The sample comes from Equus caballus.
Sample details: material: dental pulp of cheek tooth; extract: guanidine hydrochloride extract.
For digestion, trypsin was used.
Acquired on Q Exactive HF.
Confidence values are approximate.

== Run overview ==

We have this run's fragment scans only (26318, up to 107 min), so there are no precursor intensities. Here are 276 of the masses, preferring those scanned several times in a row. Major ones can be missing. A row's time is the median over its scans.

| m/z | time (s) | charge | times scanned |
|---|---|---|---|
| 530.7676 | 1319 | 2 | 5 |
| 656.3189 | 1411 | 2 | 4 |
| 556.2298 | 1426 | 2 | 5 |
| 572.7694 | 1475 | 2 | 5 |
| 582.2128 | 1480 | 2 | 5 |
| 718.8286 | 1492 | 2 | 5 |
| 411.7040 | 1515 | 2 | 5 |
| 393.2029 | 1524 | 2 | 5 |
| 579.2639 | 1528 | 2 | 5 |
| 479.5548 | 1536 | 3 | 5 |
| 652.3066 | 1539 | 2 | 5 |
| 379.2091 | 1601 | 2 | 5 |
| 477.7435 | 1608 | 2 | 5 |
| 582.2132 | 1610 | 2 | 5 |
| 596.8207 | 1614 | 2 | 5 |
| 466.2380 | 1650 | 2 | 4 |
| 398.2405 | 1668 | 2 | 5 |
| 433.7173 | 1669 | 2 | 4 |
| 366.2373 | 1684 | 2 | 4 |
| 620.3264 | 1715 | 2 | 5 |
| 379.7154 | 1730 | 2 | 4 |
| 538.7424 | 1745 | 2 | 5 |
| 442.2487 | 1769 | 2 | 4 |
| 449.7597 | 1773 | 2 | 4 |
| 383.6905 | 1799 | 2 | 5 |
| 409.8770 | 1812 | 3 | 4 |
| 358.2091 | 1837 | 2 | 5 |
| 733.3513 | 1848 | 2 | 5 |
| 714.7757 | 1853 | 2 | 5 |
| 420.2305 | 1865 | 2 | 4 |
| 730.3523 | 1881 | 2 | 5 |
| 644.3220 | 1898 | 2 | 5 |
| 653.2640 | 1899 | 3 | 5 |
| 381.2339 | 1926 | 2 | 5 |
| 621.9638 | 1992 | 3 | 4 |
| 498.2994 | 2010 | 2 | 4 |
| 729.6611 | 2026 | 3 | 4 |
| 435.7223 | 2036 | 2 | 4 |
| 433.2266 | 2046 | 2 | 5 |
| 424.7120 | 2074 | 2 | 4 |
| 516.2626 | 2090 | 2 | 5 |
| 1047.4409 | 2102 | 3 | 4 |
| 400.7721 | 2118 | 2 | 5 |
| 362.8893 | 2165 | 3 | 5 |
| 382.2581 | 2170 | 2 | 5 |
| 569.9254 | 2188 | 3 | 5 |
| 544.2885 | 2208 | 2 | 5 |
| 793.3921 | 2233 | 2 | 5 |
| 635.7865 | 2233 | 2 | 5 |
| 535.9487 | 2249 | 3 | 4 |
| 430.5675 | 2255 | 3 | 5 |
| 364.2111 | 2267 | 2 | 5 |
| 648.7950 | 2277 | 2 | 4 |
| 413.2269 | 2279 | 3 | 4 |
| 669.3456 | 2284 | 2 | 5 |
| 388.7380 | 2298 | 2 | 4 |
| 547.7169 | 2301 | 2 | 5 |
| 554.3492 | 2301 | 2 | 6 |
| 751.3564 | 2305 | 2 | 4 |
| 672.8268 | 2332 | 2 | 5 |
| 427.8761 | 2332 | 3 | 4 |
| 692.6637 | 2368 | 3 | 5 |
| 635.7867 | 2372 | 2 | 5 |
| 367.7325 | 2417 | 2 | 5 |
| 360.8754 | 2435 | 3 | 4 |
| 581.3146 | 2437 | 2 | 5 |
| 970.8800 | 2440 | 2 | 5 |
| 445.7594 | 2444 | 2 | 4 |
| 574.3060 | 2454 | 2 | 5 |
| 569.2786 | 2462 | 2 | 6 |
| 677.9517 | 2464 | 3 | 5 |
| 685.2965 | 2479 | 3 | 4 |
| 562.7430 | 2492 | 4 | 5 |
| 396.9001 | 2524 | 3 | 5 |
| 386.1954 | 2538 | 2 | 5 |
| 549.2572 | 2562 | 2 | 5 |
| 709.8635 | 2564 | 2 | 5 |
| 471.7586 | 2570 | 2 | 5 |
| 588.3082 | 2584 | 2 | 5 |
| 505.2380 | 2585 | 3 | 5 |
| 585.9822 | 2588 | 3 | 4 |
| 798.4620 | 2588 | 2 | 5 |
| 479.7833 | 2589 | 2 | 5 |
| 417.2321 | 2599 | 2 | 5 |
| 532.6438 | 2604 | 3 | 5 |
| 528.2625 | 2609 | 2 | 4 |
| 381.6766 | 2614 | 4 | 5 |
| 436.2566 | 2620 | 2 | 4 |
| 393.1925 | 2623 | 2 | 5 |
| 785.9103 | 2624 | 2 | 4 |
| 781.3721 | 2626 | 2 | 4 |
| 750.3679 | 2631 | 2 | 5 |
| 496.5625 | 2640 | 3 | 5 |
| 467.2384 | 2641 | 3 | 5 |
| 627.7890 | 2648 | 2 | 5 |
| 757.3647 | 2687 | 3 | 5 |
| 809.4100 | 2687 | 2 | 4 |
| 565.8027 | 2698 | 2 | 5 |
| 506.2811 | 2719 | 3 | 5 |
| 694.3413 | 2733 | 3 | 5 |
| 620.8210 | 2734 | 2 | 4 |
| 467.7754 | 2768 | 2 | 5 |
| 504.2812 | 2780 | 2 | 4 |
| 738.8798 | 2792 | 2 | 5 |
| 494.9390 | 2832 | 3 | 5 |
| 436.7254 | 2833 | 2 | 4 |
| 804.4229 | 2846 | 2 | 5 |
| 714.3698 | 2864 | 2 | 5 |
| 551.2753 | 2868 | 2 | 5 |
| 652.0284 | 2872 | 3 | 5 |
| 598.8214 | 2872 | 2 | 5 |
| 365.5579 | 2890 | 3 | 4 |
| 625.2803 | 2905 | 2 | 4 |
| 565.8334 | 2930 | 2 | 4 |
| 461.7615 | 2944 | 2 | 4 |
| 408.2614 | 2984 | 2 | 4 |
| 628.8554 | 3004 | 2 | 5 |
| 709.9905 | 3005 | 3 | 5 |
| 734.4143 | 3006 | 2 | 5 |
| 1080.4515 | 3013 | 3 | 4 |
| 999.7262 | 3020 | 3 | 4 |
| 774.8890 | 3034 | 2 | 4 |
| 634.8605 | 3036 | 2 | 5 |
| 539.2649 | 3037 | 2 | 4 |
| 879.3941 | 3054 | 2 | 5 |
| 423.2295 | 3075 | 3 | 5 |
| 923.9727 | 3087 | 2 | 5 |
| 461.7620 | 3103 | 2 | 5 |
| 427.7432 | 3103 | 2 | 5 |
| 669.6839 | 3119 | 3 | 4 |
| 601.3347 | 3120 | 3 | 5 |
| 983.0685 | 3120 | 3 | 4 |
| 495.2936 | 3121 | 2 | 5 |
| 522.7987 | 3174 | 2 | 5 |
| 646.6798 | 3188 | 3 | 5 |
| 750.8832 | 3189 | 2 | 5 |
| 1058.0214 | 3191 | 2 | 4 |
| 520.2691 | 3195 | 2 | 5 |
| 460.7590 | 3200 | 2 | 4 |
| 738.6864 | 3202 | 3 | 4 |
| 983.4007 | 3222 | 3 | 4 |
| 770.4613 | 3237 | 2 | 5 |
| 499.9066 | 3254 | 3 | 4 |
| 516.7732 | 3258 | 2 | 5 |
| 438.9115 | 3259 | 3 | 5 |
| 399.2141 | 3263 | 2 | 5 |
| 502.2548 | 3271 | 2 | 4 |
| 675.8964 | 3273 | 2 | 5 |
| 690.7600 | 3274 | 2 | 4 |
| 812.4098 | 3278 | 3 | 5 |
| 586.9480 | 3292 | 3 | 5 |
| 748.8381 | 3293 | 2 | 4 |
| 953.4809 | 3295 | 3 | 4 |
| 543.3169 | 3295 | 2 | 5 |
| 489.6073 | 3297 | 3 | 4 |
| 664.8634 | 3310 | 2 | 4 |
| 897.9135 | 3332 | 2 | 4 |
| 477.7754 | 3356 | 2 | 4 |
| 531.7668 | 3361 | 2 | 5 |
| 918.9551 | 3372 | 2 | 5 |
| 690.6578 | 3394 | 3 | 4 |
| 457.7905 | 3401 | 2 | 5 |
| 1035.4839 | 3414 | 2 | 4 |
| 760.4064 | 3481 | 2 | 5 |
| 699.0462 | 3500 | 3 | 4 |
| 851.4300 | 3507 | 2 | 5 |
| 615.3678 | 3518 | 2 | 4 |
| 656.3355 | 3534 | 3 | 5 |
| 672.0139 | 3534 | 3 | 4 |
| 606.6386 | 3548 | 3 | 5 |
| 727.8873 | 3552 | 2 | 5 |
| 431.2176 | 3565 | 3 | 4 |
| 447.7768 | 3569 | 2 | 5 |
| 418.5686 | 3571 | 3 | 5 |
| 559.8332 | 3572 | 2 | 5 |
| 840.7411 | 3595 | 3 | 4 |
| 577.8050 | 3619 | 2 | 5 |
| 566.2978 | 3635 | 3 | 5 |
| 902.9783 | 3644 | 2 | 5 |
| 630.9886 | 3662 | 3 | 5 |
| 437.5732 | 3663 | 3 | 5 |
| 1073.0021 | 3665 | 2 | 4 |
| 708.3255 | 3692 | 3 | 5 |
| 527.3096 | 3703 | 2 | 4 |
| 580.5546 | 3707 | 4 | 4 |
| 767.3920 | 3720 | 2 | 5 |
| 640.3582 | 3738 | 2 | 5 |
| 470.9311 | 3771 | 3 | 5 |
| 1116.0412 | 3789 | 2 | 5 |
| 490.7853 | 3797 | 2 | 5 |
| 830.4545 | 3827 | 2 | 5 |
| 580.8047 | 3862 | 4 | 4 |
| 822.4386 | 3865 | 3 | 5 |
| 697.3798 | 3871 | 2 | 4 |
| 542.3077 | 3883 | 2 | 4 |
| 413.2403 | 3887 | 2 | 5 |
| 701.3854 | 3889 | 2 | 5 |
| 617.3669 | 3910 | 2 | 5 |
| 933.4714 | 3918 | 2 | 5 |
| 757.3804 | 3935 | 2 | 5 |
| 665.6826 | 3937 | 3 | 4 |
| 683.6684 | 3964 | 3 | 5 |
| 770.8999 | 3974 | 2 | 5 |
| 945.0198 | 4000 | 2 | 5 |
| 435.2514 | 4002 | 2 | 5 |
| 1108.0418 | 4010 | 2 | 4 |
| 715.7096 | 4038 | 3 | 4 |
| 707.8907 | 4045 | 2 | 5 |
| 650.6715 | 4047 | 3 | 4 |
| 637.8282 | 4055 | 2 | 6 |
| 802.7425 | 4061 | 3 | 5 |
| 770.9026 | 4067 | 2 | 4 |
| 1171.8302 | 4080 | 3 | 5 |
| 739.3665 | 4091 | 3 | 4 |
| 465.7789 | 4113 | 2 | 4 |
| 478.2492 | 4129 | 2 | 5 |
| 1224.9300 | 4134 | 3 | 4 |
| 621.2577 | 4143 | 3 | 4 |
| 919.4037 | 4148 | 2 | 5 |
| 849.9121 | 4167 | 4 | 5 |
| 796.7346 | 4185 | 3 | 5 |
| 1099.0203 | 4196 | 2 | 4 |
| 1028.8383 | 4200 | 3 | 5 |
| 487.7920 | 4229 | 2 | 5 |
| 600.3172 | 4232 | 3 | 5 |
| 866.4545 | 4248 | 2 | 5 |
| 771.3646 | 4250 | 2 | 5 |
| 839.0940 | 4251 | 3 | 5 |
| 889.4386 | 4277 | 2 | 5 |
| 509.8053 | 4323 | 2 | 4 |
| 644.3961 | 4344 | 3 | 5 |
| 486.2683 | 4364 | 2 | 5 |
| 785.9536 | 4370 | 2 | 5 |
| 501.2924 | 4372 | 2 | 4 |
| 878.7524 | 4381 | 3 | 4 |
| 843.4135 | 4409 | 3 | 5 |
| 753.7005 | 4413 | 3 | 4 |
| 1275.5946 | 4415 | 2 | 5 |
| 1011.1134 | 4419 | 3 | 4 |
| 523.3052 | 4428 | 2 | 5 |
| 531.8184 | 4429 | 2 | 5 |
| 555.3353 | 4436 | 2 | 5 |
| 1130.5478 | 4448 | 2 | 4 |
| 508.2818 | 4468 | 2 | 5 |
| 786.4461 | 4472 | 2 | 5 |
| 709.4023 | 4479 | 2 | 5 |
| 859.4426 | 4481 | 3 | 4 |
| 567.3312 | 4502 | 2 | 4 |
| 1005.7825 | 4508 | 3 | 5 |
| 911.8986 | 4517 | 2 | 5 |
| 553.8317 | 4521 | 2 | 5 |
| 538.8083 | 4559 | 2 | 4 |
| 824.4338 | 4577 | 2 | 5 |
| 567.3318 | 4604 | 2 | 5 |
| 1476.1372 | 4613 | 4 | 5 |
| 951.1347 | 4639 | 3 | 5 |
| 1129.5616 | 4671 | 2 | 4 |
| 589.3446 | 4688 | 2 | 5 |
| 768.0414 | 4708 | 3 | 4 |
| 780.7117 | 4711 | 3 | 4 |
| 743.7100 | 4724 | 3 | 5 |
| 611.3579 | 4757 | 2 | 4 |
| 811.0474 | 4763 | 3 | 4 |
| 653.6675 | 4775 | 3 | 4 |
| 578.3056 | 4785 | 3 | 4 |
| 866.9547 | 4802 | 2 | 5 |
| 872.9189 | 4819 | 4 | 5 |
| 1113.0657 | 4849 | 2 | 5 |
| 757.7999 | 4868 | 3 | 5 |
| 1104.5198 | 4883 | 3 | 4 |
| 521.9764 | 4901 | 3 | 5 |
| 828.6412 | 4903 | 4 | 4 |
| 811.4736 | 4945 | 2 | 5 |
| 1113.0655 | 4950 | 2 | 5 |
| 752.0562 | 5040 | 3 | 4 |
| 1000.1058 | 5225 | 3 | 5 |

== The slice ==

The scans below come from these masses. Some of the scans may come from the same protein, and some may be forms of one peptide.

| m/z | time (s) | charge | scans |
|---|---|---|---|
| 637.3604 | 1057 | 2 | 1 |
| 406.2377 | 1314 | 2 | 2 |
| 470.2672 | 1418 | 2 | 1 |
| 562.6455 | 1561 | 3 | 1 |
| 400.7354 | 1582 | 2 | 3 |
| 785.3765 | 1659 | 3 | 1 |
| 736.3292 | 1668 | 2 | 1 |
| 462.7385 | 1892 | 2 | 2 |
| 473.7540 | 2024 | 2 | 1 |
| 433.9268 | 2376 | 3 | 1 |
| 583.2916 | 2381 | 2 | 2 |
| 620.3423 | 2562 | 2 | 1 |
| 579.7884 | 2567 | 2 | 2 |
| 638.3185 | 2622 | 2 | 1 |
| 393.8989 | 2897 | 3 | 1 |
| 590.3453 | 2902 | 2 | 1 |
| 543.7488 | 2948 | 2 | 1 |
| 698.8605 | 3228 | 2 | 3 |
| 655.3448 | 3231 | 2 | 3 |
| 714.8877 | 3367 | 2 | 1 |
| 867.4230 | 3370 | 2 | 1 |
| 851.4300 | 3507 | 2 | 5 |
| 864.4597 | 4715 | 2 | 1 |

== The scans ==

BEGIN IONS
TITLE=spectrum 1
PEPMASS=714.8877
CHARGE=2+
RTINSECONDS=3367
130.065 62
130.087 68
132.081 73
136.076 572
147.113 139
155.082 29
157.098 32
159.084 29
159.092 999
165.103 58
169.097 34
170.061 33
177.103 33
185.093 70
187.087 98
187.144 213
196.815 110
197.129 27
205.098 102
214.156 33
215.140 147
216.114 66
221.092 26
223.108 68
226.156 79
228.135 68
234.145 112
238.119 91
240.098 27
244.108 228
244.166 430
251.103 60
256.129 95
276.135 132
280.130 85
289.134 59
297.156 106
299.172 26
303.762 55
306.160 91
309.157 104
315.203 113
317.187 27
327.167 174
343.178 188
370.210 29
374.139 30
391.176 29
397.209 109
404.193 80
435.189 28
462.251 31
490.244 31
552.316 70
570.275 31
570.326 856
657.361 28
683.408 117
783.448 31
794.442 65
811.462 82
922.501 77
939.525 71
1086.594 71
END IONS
Labelled peaks: y1-NH3 130.087, y1 147.113, internal PG 155.082, b2 157.098, imm W 159.092, internal AP 169.097, internal GW-CO 216.114, y2-H2O 226.156, internal PGT-H2O 238.119, internal GW 244.108, y2 244.166, internal PGT 256.129, internal FQ 276.135, y3 315.203, internal PGTA 327.167, b3 343.178, internal QQI 370.210, internal GWF 391.176, internal FQQ 404.193, a4 462.251, b4 490.244, y6-H2O 552.316, y6 570.326, y7 683.408, y8-NH3 794.442, y8 811.462, y9-NH3 922.501, y9 939.525, y10 1086.594
Suggested sequence: VGWFQQIPGTAPK
Posterior probability: 99%
Runners-up: -
Source protein: a variant or close relative of Immmunoglobulin lambda light chain variable region (IGL, A0A0A1E6L5)

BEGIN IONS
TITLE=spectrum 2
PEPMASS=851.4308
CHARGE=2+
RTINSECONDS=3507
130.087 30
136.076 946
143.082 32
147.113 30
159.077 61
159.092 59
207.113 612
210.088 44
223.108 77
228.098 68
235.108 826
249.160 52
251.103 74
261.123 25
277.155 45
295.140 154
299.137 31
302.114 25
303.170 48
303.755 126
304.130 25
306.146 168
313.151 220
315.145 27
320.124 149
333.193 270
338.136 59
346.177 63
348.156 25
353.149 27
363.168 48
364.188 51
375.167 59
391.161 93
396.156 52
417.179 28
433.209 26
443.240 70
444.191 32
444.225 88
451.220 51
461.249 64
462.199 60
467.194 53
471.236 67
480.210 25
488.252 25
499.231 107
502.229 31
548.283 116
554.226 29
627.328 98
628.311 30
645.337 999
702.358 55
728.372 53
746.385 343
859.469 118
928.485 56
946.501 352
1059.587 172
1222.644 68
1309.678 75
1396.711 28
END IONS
Labelled peaks: y1-NH3 130.087, imm Y 136.076, internal AA 143.082, y1 147.113, internal AS 159.077, imm W 159.092, a2 207.113, internal SY-CO 223.108, b2 235.108, internal YL-CO 249.160, internal SY 251.103, internal YL 277.155, internal PSQ-H2O 295.140, b3 306.146, internal PSQ 313.151, internal QW 315.145, internal SSY-H2O 320.124, y2 333.193, internal SSY 338.136, internal SYL-H2O 346.177, internal SYL 364.188, b4-H2O 375.167, y3-H2O 443.240, y3-NH3 444.225, internal SSYL 451.220, y3 461.249, b5-H2O 462.199, b5 480.210, internal PSQW 499.231, y4 548.283, y5-H2O 627.328, y5-NH3 628.311, y5 645.337, y6-H2O 728.372, y6 746.385, y7 859.469, y8-H2O 928.485, y8 946.501, y9 1059.587, y10 1222.644, y11 1309.678, y12 1396.711
Suggested sequence: YAASSYLSLTPSQWK
Posterior probability: 99%
Runners-up: -
Source protein: a variant or close relative of Immmunoglobulin lambda light chain variable region (IGL, A0A0A1E6L5)

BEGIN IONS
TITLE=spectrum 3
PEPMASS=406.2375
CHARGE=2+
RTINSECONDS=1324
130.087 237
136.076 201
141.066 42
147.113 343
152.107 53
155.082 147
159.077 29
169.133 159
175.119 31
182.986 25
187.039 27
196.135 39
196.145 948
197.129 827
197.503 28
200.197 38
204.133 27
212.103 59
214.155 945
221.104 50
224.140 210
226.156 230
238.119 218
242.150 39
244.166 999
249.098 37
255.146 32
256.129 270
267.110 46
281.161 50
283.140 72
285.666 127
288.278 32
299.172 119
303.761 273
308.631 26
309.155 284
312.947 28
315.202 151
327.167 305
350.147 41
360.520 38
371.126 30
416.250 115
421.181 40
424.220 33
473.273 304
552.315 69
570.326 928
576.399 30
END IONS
Against scan 1, the neutral mass is about 617.30 Da lighter. Shared peaks include that scan's y1, y2, y3 and y6.
Labelled peaks: y1-NH3 130.087, internal GT-H2O 141.066, y1 147.113, internal PG 155.082, internal GT 159.077, a2 214.155, b2-H2O 224.140, y2-H2O 226.156, internal PGT-H2O 238.119, b2 242.150, y2 244.166, internal PGT 256.129, y6²⁺ 285.666, y3 315.202, internal PGTA 327.167, y4 416.250, internal PGTAP 424.220, y5 473.273, y6-H2O 552.315, y6 570.326
Suggested sequence: QIPGTAPK
Posterior probability: 98%
Runners-up: -
Source protein: Immmunoglobulin lambda light chain variable region (IGL, A0A0A1E6L5)

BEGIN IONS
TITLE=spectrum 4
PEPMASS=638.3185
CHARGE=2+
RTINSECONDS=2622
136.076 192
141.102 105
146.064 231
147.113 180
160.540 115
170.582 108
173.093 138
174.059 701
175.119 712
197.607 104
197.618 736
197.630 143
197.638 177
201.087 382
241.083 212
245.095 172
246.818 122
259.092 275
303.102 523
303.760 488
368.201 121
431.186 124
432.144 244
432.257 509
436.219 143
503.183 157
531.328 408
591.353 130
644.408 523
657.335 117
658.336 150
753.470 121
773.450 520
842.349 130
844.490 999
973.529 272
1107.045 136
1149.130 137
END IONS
Labelled peaks: a1 146.064, internal EA-CO 173.093, b1 174.059, y1 175.119, internal EA 201.087, internal EE-H2O 241.083, internal EE 259.092, b2 303.102, b3 432.144, y3 432.257, b4 503.183, y4 531.328, y5 644.408, y6 773.450, y7 844.490, y8 973.529
Suggested sequence: (+42.01)-MEEAELVKER
Posterior probability: 99%
Runners-up: -
Source protein: Palmdelphin (PALMD, A0A9L0S8B3)

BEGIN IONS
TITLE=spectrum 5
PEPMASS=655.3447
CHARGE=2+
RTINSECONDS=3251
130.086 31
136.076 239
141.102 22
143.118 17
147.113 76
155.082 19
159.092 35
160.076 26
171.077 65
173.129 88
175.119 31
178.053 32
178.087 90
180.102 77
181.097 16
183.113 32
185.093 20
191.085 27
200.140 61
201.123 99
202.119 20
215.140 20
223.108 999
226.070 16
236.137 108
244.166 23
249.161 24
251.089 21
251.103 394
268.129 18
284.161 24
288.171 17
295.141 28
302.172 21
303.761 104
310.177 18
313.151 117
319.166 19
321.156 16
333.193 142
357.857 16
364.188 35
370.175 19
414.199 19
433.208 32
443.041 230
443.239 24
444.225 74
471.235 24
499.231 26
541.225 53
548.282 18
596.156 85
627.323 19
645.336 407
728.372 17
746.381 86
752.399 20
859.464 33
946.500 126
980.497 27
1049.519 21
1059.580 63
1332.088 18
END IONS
Compared with scan 2, this peptide measures about 392.17 Da lighter. Shared peaks include that scan's y1, y2, y4, y5, y6, y7, y8 and y9.
Labelled peaks: y1-NH3 130.086, imm Y 136.076, y1 147.113, imm W 159.092, internal LS-CO 173.129, internal LS-H2O 183.113, internal PS 185.093, internal LS 201.123, internal LT 215.140, a2 223.108, b2 251.103, internal SLT-H2O 284.161, internal PSQ-H2O 295.141, internal SLT 302.172, internal PSQ 313.151, y2 333.193, b3 364.188, internal TPSQ 414.199, b4-H2O 433.208, y3-H2O 443.239, y3-NH3 444.225, internal PSQW 499.231, y4 548.282, y5-H2O 627.323, y5 645.336, y6-H2O 728.372, y6 746.381, y7 859.464, y8 946.500, y9 1059.580
Suggested sequence: SYLSLTPSQWK
Posterior probability: 99%
Runners-up: -
Source protein: a variant or close relative of Immmunoglobulin lambda light chain variable region (IGL, A0A0A1E6L5)

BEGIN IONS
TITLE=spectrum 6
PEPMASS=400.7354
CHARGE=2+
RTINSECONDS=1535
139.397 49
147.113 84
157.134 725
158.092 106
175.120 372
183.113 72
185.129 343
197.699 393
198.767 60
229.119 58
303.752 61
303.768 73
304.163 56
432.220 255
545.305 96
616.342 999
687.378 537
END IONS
Labelled peaks: a2 157.134, y1-NH3 158.092, y1 175.120, b2 185.129, y2 304.163, y3 432.220, y4 545.305, y5 616.342, y6 687.378
Suggested sequence: LAALQER
Posterior probability: 99%
Runners-up: -
Source protein: Cytoskeleton associated protein 4 (CKAP4, F6VUR4)

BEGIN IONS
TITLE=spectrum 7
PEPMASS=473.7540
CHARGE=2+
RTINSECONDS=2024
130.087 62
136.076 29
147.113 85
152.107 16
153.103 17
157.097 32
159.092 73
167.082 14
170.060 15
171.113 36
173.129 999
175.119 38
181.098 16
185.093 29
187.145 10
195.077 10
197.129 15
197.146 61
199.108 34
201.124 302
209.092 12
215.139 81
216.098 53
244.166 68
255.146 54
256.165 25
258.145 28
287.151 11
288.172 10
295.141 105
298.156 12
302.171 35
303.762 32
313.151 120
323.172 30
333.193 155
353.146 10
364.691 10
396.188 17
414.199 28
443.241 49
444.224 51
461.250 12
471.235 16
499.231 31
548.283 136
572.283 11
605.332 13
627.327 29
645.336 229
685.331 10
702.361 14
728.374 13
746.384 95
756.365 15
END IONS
Relative to scan 5, the neutral mass is about 363.18 Da lighter. The peaks in common include scan 5's y1, y2, y4, y5 and y6.
Labelled peaks: y1-NH3 130.087, y1 147.113, internal PS-CO 157.097, imm W 159.092, internal PS-H2O 167.082, internal TP-CO 171.113, a2 173.129, internal TP-H2O 181.098, internal PS 185.093, internal LT-CO 187.145, internal LT-H2O 197.129, internal TP 199.108, b2 201.124, internal LT 215.139, internal SQ 216.098, internal PSQ-H2O 295.141, b3 302.171, internal PSQ 313.151, y5²⁺ 323.172, y2 333.193, y6-H2O²⁺ 364.691, internal TPSQ 414.199, y3-H2O 443.241, y3-NH3 444.224, y3 461.250, internal PSQW 499.231, y4 548.283, y5-H2O 627.327, y5 645.336, y6-H2O 728.374, y6 746.384
Suggested sequence: SLTPSQWK
Posterior probability: 99%
Runners-up: -
Source protein: a variant or close relative of Immmunoglobulin lambda light chain variable region (IGL, A0A0A1E6L5)

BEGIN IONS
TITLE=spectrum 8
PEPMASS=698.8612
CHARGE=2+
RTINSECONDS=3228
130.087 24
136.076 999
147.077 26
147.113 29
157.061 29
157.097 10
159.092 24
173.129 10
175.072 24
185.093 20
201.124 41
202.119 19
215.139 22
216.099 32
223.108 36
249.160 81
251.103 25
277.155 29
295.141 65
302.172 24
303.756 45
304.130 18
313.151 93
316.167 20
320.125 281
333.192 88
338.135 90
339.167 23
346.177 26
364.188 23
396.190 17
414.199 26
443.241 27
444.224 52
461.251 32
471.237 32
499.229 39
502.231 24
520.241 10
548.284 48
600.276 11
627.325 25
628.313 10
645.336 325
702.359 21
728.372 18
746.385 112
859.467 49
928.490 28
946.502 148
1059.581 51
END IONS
Against scan 5, the neutral mass is about 87.03 Da heavier. The peaks in common include that scan's y1, y2, y4, y5, y6, y7, y8 and y9. Shifted by that mass: that scan's b2 to 338.135 (b3 here).
Labelled peaks: y1-NH3 130.087, imm Y 136.076, a2 147.077, y1 147.113, b2-H2O 157.061, internal PS-CO 157.097, imm W 159.092, internal LS-CO 173.129, b2 175.072, internal PS 185.093, internal LS 201.124, internal LT 215.139, internal SQ 216.099, internal SY-CO 223.108, internal YL-CO 249.160, internal SY 251.103, internal YL 277.155, internal PSQ-H2O 295.141, internal SLT 302.172, internal PSQ 313.151, y2-NH3 316.167, b3-H2O 320.125, y2 333.192, b3 338.135, internal SYL-H2O 346.177, internal SYL 364.188, internal TPSQ 414.199, y3-H2O 443.241, y3-NH3 444.224, y3 461.251, internal PSQW 499.229, b5-H2O 520.241, y4 548.284, y5-H2O 627.325, y5-NH3 628.313, y5 645.336, y6-H2O 728.372, y6 746.385, y7 859.467, y8-H2O 928.490, y8 946.502, y9 1059.581
Suggested sequence: SSYLSLTPSQWK
Posterior probability: 99%
Runners-up: -
Source protein: a variant or close relative of Immmunoglobulin lambda light chain variable region (IGL, A0A0A1E6L5)

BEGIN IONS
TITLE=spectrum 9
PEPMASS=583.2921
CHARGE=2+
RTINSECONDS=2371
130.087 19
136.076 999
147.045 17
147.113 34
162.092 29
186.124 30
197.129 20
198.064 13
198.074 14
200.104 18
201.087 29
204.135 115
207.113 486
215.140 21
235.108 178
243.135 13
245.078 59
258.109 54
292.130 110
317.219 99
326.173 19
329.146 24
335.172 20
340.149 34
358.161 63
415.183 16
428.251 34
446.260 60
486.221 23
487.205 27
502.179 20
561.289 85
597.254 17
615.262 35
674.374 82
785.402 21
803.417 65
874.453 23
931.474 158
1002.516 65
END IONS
Labelled peaks: y1-NH3 130.087, imm Y 136.076, y1 147.113, y2-H2O 186.124, internal AGA 200.104, internal AE 201.087, y2 204.135, a2 207.113, internal EI-CO 215.140, b2 235.108, internal EI 243.135, internal DE 245.078, internal GAE 258.109, b3 292.130, y3 317.219, internal AGAE 329.146, internal EID-H2O 340.149, internal EID 358.161, internal DELG 415.183, y4-H2O 428.251, y4 446.260, internal EIDE 487.205, y5 561.289, y6 674.374, y7-H2O 785.402, y7 803.417, y8 874.453, y9 931.474, y10 1002.516
Suggested sequence: YAGAEIDELGK
Posterior probability: 99%
Runners-up: -
Source protein: Phosphatidylethanolamine-binding protein 1 (PEBP1, A0A9L0SR42)

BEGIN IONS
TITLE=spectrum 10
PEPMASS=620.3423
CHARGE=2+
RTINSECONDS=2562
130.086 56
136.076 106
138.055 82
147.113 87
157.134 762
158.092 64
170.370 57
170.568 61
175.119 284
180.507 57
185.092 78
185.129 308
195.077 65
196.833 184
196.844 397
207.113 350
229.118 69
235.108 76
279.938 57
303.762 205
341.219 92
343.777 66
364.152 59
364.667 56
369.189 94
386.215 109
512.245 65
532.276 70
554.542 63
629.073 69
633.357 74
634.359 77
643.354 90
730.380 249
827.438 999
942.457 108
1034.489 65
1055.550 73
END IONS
Labelled peaks: a2 157.134, y1-NH3 158.092, y1 175.119, internal PS 185.092, b2 185.129, internal ID 229.118, y3-NH3 369.189, y3 386.215, y6 643.354, y7 730.380, y8 827.438, y9 942.457, y10 1055.550
Suggested sequence: AIIDPSSGLPNR
Posterior probability: 99%
Runners-up: -
Source protein: Proteasome inhibitor PI31 subunit (PSMF1, F6YY33)

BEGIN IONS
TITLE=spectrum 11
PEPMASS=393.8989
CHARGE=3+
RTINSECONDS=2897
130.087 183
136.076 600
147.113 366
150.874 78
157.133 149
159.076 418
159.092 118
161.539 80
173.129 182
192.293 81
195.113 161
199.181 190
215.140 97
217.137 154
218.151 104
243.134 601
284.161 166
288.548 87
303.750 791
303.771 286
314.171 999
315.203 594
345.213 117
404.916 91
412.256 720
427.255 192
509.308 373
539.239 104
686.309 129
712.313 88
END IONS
Labelled peaks: y1-NH3 130.087, y1 147.113, internal PP 195.113, a2 215.140, y2 218.151, b2 243.134, b3 314.171, y3 315.203, y4 412.256, b4 427.255, y5 509.308
Suggested sequence: LEAIIMPPPAK
Posterior probability: 99%
Runners-up: -
Source protein: MacroH2A.1 histone (MACROH2A1, A0A3Q2HWE7)

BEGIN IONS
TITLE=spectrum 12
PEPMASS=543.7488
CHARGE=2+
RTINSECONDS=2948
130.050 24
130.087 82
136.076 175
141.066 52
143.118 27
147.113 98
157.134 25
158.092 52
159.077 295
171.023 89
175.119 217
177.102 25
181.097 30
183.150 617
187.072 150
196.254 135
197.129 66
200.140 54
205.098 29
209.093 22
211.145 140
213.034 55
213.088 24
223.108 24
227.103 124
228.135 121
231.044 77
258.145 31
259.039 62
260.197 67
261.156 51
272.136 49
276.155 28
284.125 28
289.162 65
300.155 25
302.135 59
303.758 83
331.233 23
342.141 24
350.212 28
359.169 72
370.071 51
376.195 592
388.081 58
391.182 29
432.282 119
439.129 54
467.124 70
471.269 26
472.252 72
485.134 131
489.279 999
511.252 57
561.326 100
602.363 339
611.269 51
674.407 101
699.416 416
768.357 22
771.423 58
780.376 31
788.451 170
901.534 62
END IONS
Labelled peaks: y1-NH3 158.092, y1 175.119, internal PI-CO 183.150, internal EP-H2O 209.093, internal PI 211.145, internal EP 227.103, a2 231.044, b2 259.039, y2-NH3 272.136, y2 289.162, y6²⁺ 350.212, y3-NH3 359.169, b3-H2O 370.071, y3 376.195, b3 388.081, b4-H2O 467.124, y4-H2O 471.269, y8²⁺ 472.252, b4 485.134, y4 489.279, y5 602.363, y6 699.416
Suggested sequence: C(+39.99)DEPILSNR
Posterior probability: 70%
Runners-up: something else, probability 30%
Source protein: Phosphatidylethanolamine-binding protein 1 (PEBP1, A0A9L0SR42), if the peptide is right

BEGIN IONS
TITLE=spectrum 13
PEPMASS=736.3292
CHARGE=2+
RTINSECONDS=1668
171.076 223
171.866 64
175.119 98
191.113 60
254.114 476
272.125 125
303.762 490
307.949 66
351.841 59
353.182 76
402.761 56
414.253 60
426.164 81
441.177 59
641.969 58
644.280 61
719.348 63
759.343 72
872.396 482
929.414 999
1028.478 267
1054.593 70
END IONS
Labelled peaks: internal P(+15.99)G 171.076, y1 175.119, internal P(+15.99)GT-H2O 254.114, internal P(+15.99)GT 272.125, b5-H2O 426.164, y7 759.343, y8 872.396, y9 929.414, y10 1028.478
Suggested sequence: GDP(+15.99)GTVGP(+15.99)P(+15.99)GPMGER
Posterior probability: 25%
Runners-up: GDP(+15.99)GTVGPP(+15.99)GPM(+15.99)GER, probability 5%; something else, probability 70%
Source protein: Collagen type V alpha 2 chain (COL5A2, A0A9L0RVK7), if the peptide is right

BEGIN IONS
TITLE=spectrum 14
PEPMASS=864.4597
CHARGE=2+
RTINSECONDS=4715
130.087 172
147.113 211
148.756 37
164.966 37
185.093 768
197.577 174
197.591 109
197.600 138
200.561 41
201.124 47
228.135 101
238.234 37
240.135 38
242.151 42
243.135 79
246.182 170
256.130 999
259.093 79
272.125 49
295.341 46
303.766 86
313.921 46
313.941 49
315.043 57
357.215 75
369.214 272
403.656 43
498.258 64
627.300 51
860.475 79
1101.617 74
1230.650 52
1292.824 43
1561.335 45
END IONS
Labelled peaks: y1-NH3 130.087, y1 147.113, b2 185.093, a3 228.135, internal LQ 242.151, internal LE 243.135, y2 246.182, b3 256.130, internal EE 259.093, y3-H2O 357.215, b4 369.214, b5 498.258, b6 627.300, y7 860.475, y9 1101.617, y10 1230.650
Suggested sequence: (+42.01)-AAALEELQKDLEEVK
Posterior probability: 99%
Runners-up: -
Source protein: Calcyclin-binding protein (CACYBP, A0A9L0SIR0)

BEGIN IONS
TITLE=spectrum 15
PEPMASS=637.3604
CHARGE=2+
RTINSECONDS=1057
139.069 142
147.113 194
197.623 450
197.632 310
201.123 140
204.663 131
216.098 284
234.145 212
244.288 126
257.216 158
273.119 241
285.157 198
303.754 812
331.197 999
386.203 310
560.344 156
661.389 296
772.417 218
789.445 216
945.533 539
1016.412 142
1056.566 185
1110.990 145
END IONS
Labelled peaks: y1 147.113, b2 201.123, internal SQ 216.098, y2 234.145, internal SQG 273.119, internal QGV 285.157, y3 331.197, b4 386.203, y5 560.344, y6 661.389, y7-NH3 772.417, y7 789.445, y9 945.533, y10-NH3 1056.566
Suggested sequence: ISQGVQTTKPSK
Posterior probability: 99%
Runners-up: -
Source protein: Immmunoglobulin lambda light chain variable region (IGL, A0A0A1E6L5)

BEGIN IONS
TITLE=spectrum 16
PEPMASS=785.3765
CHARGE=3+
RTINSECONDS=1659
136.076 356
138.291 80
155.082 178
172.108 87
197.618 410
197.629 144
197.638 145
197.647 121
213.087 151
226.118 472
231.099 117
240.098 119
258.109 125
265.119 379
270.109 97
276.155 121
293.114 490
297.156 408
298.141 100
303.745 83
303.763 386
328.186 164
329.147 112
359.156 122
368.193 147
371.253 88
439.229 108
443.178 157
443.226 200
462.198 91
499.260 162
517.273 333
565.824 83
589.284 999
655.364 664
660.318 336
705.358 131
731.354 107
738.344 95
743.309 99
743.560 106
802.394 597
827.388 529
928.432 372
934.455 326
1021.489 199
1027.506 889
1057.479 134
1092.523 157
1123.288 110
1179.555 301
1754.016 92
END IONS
Labelled peaks: internal GAP 226.118, internal EGA-H2O 240.098, internal EGA 258.109, y2 276.155, b3-H2O 297.156, b3-NH3 298.141, internal EQA 329.147, internal TEQ 359.156, internal QAAP 368.193, internal PQAAA 439.229, internal PSEE 443.178, b5 443.226, y5 589.284, y6 660.318, y7 731.354, b8-H2O 738.344, y8 802.394, b9 827.388, b10 928.432, y10 1027.506, b11 1057.479
Suggested sequence: KGEGAPDTATEQAAPQAAAPSEEK
Posterior probability: 90%
Runners-up: -
Source protein: Neuromodulin (GAP43, A0A5F5PTB2)

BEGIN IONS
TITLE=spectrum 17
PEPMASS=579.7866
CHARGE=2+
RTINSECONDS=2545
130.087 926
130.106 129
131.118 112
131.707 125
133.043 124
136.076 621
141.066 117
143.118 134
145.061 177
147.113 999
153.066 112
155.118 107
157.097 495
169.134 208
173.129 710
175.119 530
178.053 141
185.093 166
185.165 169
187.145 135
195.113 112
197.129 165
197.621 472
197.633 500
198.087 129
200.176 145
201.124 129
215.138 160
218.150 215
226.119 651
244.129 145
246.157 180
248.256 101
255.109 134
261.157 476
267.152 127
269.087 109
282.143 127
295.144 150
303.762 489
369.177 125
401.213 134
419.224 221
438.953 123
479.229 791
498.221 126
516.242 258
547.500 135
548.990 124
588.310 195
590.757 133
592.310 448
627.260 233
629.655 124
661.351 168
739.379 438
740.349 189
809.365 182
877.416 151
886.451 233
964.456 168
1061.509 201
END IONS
Labelled peaks: y1-NH3 130.087, y1 147.113, b2 195.113, y2-NH3 244.129, y2 261.157, b3 282.143, b4 369.177, y4-H2O 401.213, y4 419.224, b5 498.221, b6 627.260, y6 661.351, b7 740.349, b8-H2O 809.365, y8 877.416, y9 964.456, y10 1061.509
Suggested sequence: PPSSEELSANK
Posterior probability: 99%
Runners-up: -
Source protein: Immmunoglobulin lambda light chain variable region (IGL, A0A0A1E6L5)

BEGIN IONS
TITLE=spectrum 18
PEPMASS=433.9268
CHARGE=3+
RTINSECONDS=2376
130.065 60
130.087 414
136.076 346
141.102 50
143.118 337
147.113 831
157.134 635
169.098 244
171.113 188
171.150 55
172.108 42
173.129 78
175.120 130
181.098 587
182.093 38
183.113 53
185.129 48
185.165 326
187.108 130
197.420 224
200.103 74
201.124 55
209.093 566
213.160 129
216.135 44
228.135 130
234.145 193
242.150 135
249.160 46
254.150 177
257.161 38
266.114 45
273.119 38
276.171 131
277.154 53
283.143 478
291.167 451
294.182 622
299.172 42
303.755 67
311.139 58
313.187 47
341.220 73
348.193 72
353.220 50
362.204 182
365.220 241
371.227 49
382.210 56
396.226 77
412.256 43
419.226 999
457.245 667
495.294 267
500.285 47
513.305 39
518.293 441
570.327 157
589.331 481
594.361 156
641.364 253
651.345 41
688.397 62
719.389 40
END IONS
Labelled peaks: y1-NH3 130.087, internal VA-CO 143.118, y1 147.113, internal VA 171.113, internal QA-CO 172.108, internal TV-CO 173.129, internal TV-H2O 183.113, a2 185.165, internal QA 200.103, internal TV 201.124, b2 213.160, y2-H2O 216.135, internal AVG 228.135, y2 234.145, internal LQ 242.150, internal GAGS 273.119, y3 291.167, internal AVGA 299.172, internal LQA 313.187, b3 341.220, y4 362.204, internal ATVV 371.227, b4 412.256, y5 419.226, b5-H2O 495.294, y6-H2O 500.285, b5 513.305, y6 518.293, y7 589.331, b6-H2O 594.361, y8 688.397
Suggested sequence: VLQATVVAVGAGSK
Posterior probability: 99%
Runners-up: -
Source protein: 10 kDa heat shock protein, mitochondrial (HSPE1, A0A9L0SWR6)

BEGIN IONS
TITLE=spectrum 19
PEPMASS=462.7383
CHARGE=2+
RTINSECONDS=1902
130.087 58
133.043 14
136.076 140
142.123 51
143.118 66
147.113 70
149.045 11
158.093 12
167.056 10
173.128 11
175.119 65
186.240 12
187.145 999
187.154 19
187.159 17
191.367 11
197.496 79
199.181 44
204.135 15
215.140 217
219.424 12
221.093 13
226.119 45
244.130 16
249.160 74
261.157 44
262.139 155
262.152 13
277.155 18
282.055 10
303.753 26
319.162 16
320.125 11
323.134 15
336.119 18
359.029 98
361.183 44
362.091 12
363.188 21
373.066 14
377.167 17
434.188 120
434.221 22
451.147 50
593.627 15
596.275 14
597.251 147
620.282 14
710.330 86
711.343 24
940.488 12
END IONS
Labelled peaks: y1-NH3 130.087, imm Y 136.076, y1 147.113, a2 187.145, b2 215.140, internal YG 221.093, y2-H2O 244.130, internal IY-CO 249.160, y2 262.139, internal IY 277.155, internal YGD 336.119, y3 377.167, y4 434.188, internal YGDD 451.147, y5 597.251, y6 710.330
Suggested sequence: TLIYGDDK
Posterior probability: 99%
Runners-up: -
Source protein: Immmunoglobulin lambda light chain variable region (IGL, A0A0A1E6L5)

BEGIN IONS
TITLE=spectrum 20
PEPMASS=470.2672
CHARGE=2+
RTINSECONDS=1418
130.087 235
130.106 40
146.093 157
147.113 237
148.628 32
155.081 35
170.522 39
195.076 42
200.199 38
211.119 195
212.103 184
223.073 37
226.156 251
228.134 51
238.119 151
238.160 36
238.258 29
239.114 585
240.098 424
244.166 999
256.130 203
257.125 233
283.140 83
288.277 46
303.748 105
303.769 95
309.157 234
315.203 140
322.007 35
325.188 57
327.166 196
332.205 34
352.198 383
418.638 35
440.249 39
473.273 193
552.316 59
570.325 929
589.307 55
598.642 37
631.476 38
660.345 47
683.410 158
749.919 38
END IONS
Against scan 3, this peptide measures about 128.06 Da heavier. Shared peaks include that scan's y1, y2, y3, y5 and y6.
Labelled peaks: y1-NH3 130.087, y1 147.113, internal PG 155.081, y2-H2O 226.156, y5-H2O²⁺ 228.134, internal PGT-H2O 238.119, b2-H2O 239.114, b2-NH3 240.098, y2 244.166, internal PGT 256.130, b2 257.125, y3 315.203, internal PGTA 327.166, b3-H2O 352.198, y5 473.273, y6-H2O 552.316, y6 570.325, y7 683.410
Suggested sequence: QQIPGTAPK
Posterior probability: 90%
Runners-up: QQLPGTAPK, probability 10%
Source protein: Immmunoglobulin lambda light chain variable region (IGL, A0A0A1E6L5)

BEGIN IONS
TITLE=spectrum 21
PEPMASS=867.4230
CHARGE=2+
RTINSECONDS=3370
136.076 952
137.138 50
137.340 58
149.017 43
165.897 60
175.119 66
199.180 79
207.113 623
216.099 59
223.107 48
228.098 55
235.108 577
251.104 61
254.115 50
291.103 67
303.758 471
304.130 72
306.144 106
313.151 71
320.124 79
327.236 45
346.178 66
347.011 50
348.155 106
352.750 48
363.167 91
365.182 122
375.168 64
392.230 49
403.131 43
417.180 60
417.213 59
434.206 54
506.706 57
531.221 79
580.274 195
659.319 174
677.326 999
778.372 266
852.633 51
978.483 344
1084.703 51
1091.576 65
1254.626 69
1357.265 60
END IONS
Relative to scan 2, the neutral mass is about 31.98 Da heavier. Recurring here: scan 2's b2 and b3. Shifted by that mass: that scan's y2 to 365.182, y4 to 580.274, y5 to 677.326, y6 to 778.372, y8 to 978.483.
Labelled peaks: imm Y 136.076, a2 207.113, internal SQ 216.099, internal SY-CO 223.107, b2 235.108, internal SY 251.104, b3 306.144, internal PSQ 313.151, y2-NH3 348.155, y2 365.182, b4-H2O 375.168, internal PSQW(+31.99) 531.221, y4 580.274, y5-H2O 659.319, y5 677.326, y6 778.372, y8 978.483, y9 1091.576, y10 1254.626
Suggested sequence: YAASSYLSLTPSQW(+31.99)K
Posterior probability: 90%
Runners-up: -
Source protein: a variant or close relative of Immmunoglobulin lambda light chain variable region (IGL, A0A0A1E6L5)

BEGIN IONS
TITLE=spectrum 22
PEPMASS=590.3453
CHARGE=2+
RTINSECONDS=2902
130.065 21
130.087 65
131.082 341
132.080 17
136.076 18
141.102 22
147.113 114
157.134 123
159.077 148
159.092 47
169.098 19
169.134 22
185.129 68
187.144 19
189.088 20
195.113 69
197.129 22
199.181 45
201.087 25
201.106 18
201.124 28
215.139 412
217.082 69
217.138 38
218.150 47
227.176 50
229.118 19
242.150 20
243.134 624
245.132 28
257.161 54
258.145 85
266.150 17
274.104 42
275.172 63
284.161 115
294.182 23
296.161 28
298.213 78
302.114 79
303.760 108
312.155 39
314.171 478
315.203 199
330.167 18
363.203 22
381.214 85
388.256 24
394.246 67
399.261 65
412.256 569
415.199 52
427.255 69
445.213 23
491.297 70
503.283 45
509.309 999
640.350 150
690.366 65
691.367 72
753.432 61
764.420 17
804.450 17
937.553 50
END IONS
Same neutral mass as scan 11, at another charge and at about the same time. The peaks in common include that scan's b2, b3, b4, y1, y2, y3, y4 and y5.
Labelled peaks: y1-NH3 130.087, internal PA-CO 141.102, y1 147.113, internal AI-CO 157.134, internal PA 169.098, internal AI 185.129, internal PP 195.113, internal II-CO 199.181, internal EA 201.087, y2-NH3 201.124, a2 215.139, internal IM-CO 217.138, y2 218.150, internal II 227.176, b2 243.134, internal IM 245.132, internal PPA 266.150, b3-H2O 296.161, internal AII 298.213, b3 314.171, y3 315.203, internal PPPA 363.203, y4-H2O 394.246, a4 399.261, y4 412.256, b4 427.255, y5 509.309, y6 640.350, y7 753.432, y9 937.553
Suggested sequence: LEAIIMPPPAK
Posterior probability: 99%
Runners-up: -
Source protein: MacroH2A.1 histone (MACROH2A1, A0A3Q2HWE7)

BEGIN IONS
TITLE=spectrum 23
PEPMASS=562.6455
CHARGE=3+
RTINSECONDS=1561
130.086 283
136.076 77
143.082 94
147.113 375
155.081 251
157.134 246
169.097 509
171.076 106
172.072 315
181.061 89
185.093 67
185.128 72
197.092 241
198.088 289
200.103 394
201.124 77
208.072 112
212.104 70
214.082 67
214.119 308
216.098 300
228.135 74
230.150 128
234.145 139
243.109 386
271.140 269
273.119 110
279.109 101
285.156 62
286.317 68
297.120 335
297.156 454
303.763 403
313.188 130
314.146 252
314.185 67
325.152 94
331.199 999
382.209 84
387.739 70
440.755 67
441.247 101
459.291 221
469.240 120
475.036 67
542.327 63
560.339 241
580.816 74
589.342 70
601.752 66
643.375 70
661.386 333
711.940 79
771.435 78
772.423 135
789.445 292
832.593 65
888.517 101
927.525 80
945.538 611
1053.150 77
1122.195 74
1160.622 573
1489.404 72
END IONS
Against scan 15, this peptide measures about 412.21 Da heavier. Shared peaks include scan 15's y1, y2, y3, y5, y6, y7 and y9.
Labelled peaks: y1-NH3 130.086, internal AA 143.082, y1 147.113, internal AI-CO 157.134, internal NG 172.072, internal PS 185.093, internal AI 185.128, b2-NH3 197.092, internal SQ-H2O 198.088, internal GAA 200.103, internal IS 201.124, b2 214.119, internal SQ 216.098, internal VQ 228.135, y4²⁺ 230.150, y2 234.145, internal NGA 243.109, b3 271.140, internal SQG 273.119, internal QGV 285.156, y3-H2O 313.188, internal NGAA 314.146, b4-NH3 325.152, y3 331.199, y4 459.291, y5-H2O 542.327, y5 560.339, y11²⁺ 580.816, y6-H2O 643.375, y6 661.386, y7-H2O 771.435, y7-NH3 772.423, y7 789.445, y8 888.517, y9-H2O 927.525, y9 945.538, y11 1160.622
Suggested sequence: VNGAAISQGVQTTKPSK
Posterior probability: 99%
Runners-up: -
Source protein: Immmunoglobulin lambda light chain variable region (IGL, A0A0A1E6L5)

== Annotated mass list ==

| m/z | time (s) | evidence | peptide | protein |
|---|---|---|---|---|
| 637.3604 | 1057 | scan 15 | ISQGVQTTKPSK | IGL |
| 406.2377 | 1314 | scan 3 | QIPGTAPK | IGL |
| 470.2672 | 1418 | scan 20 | QQIPGTAPK | IGL |
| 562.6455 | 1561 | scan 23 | VNGAAISQGVQTTKPSK | IGL |
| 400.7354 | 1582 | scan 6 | LAALQER | CKAP4 |
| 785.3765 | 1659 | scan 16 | KGEGAPDTATEQAAPQAAAPSEEK | GAP43 |
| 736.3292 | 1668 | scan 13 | GDP(+15.99)GTVGP(+15.99)P(+15.99)GPMGER (only a guess) | COL5A2, if the peptide is right |
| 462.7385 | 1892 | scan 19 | TLIYGDDK | IGL |
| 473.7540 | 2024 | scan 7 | SLTPSQWK | a variant or close relative of IGL |
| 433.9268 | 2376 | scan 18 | VLQATVVAVGAGSK | HSPE1 |
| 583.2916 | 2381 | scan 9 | YAGAEIDELGK | PEBP1 |
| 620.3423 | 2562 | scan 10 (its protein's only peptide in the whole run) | AIIDPSSGLPNR | PSMF1 (rests on one peptide) |
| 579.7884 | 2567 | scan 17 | PPSSEELSANK | IGL |
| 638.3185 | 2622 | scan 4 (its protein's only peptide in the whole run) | (+42.01)-MEEAELVKER | PALMD (rests on one peptide) |
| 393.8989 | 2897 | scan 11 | LEAIIMPPPAK | MACROH2A1 |
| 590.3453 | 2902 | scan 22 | LEAIIMPPPAK | MACROH2A1 |
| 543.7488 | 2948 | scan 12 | C(+39.99)DEPILSNR (uncertain) | PEBP1, if the peptide is right |
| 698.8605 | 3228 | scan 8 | SSYLSLTPSQWK | a variant or close relative of IGL |
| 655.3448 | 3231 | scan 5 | SYLSLTPSQWK | a variant or close relative of IGL |
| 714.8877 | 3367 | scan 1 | VGWFQQIPGTAPK | a variant or close relative of IGL |
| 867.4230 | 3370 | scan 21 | YAASSYLSLTPSQW(+31.99)K | a variant or close relative of IGL |
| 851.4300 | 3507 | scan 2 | YAASSYLSLTPSQWK | a variant or close relative of IGL |
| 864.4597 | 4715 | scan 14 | (+42.01)-AAALEELQKDLEEVK | CACYBP |

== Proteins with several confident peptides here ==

- Scans 1, 2, 3, 5, 7, 8, 15, 17, 19, 20, 21 and 23: 11 peptides of Immmunoglobulin lambda light chain variable region (IGL, A0A0A1E6L5) or of its close relatives.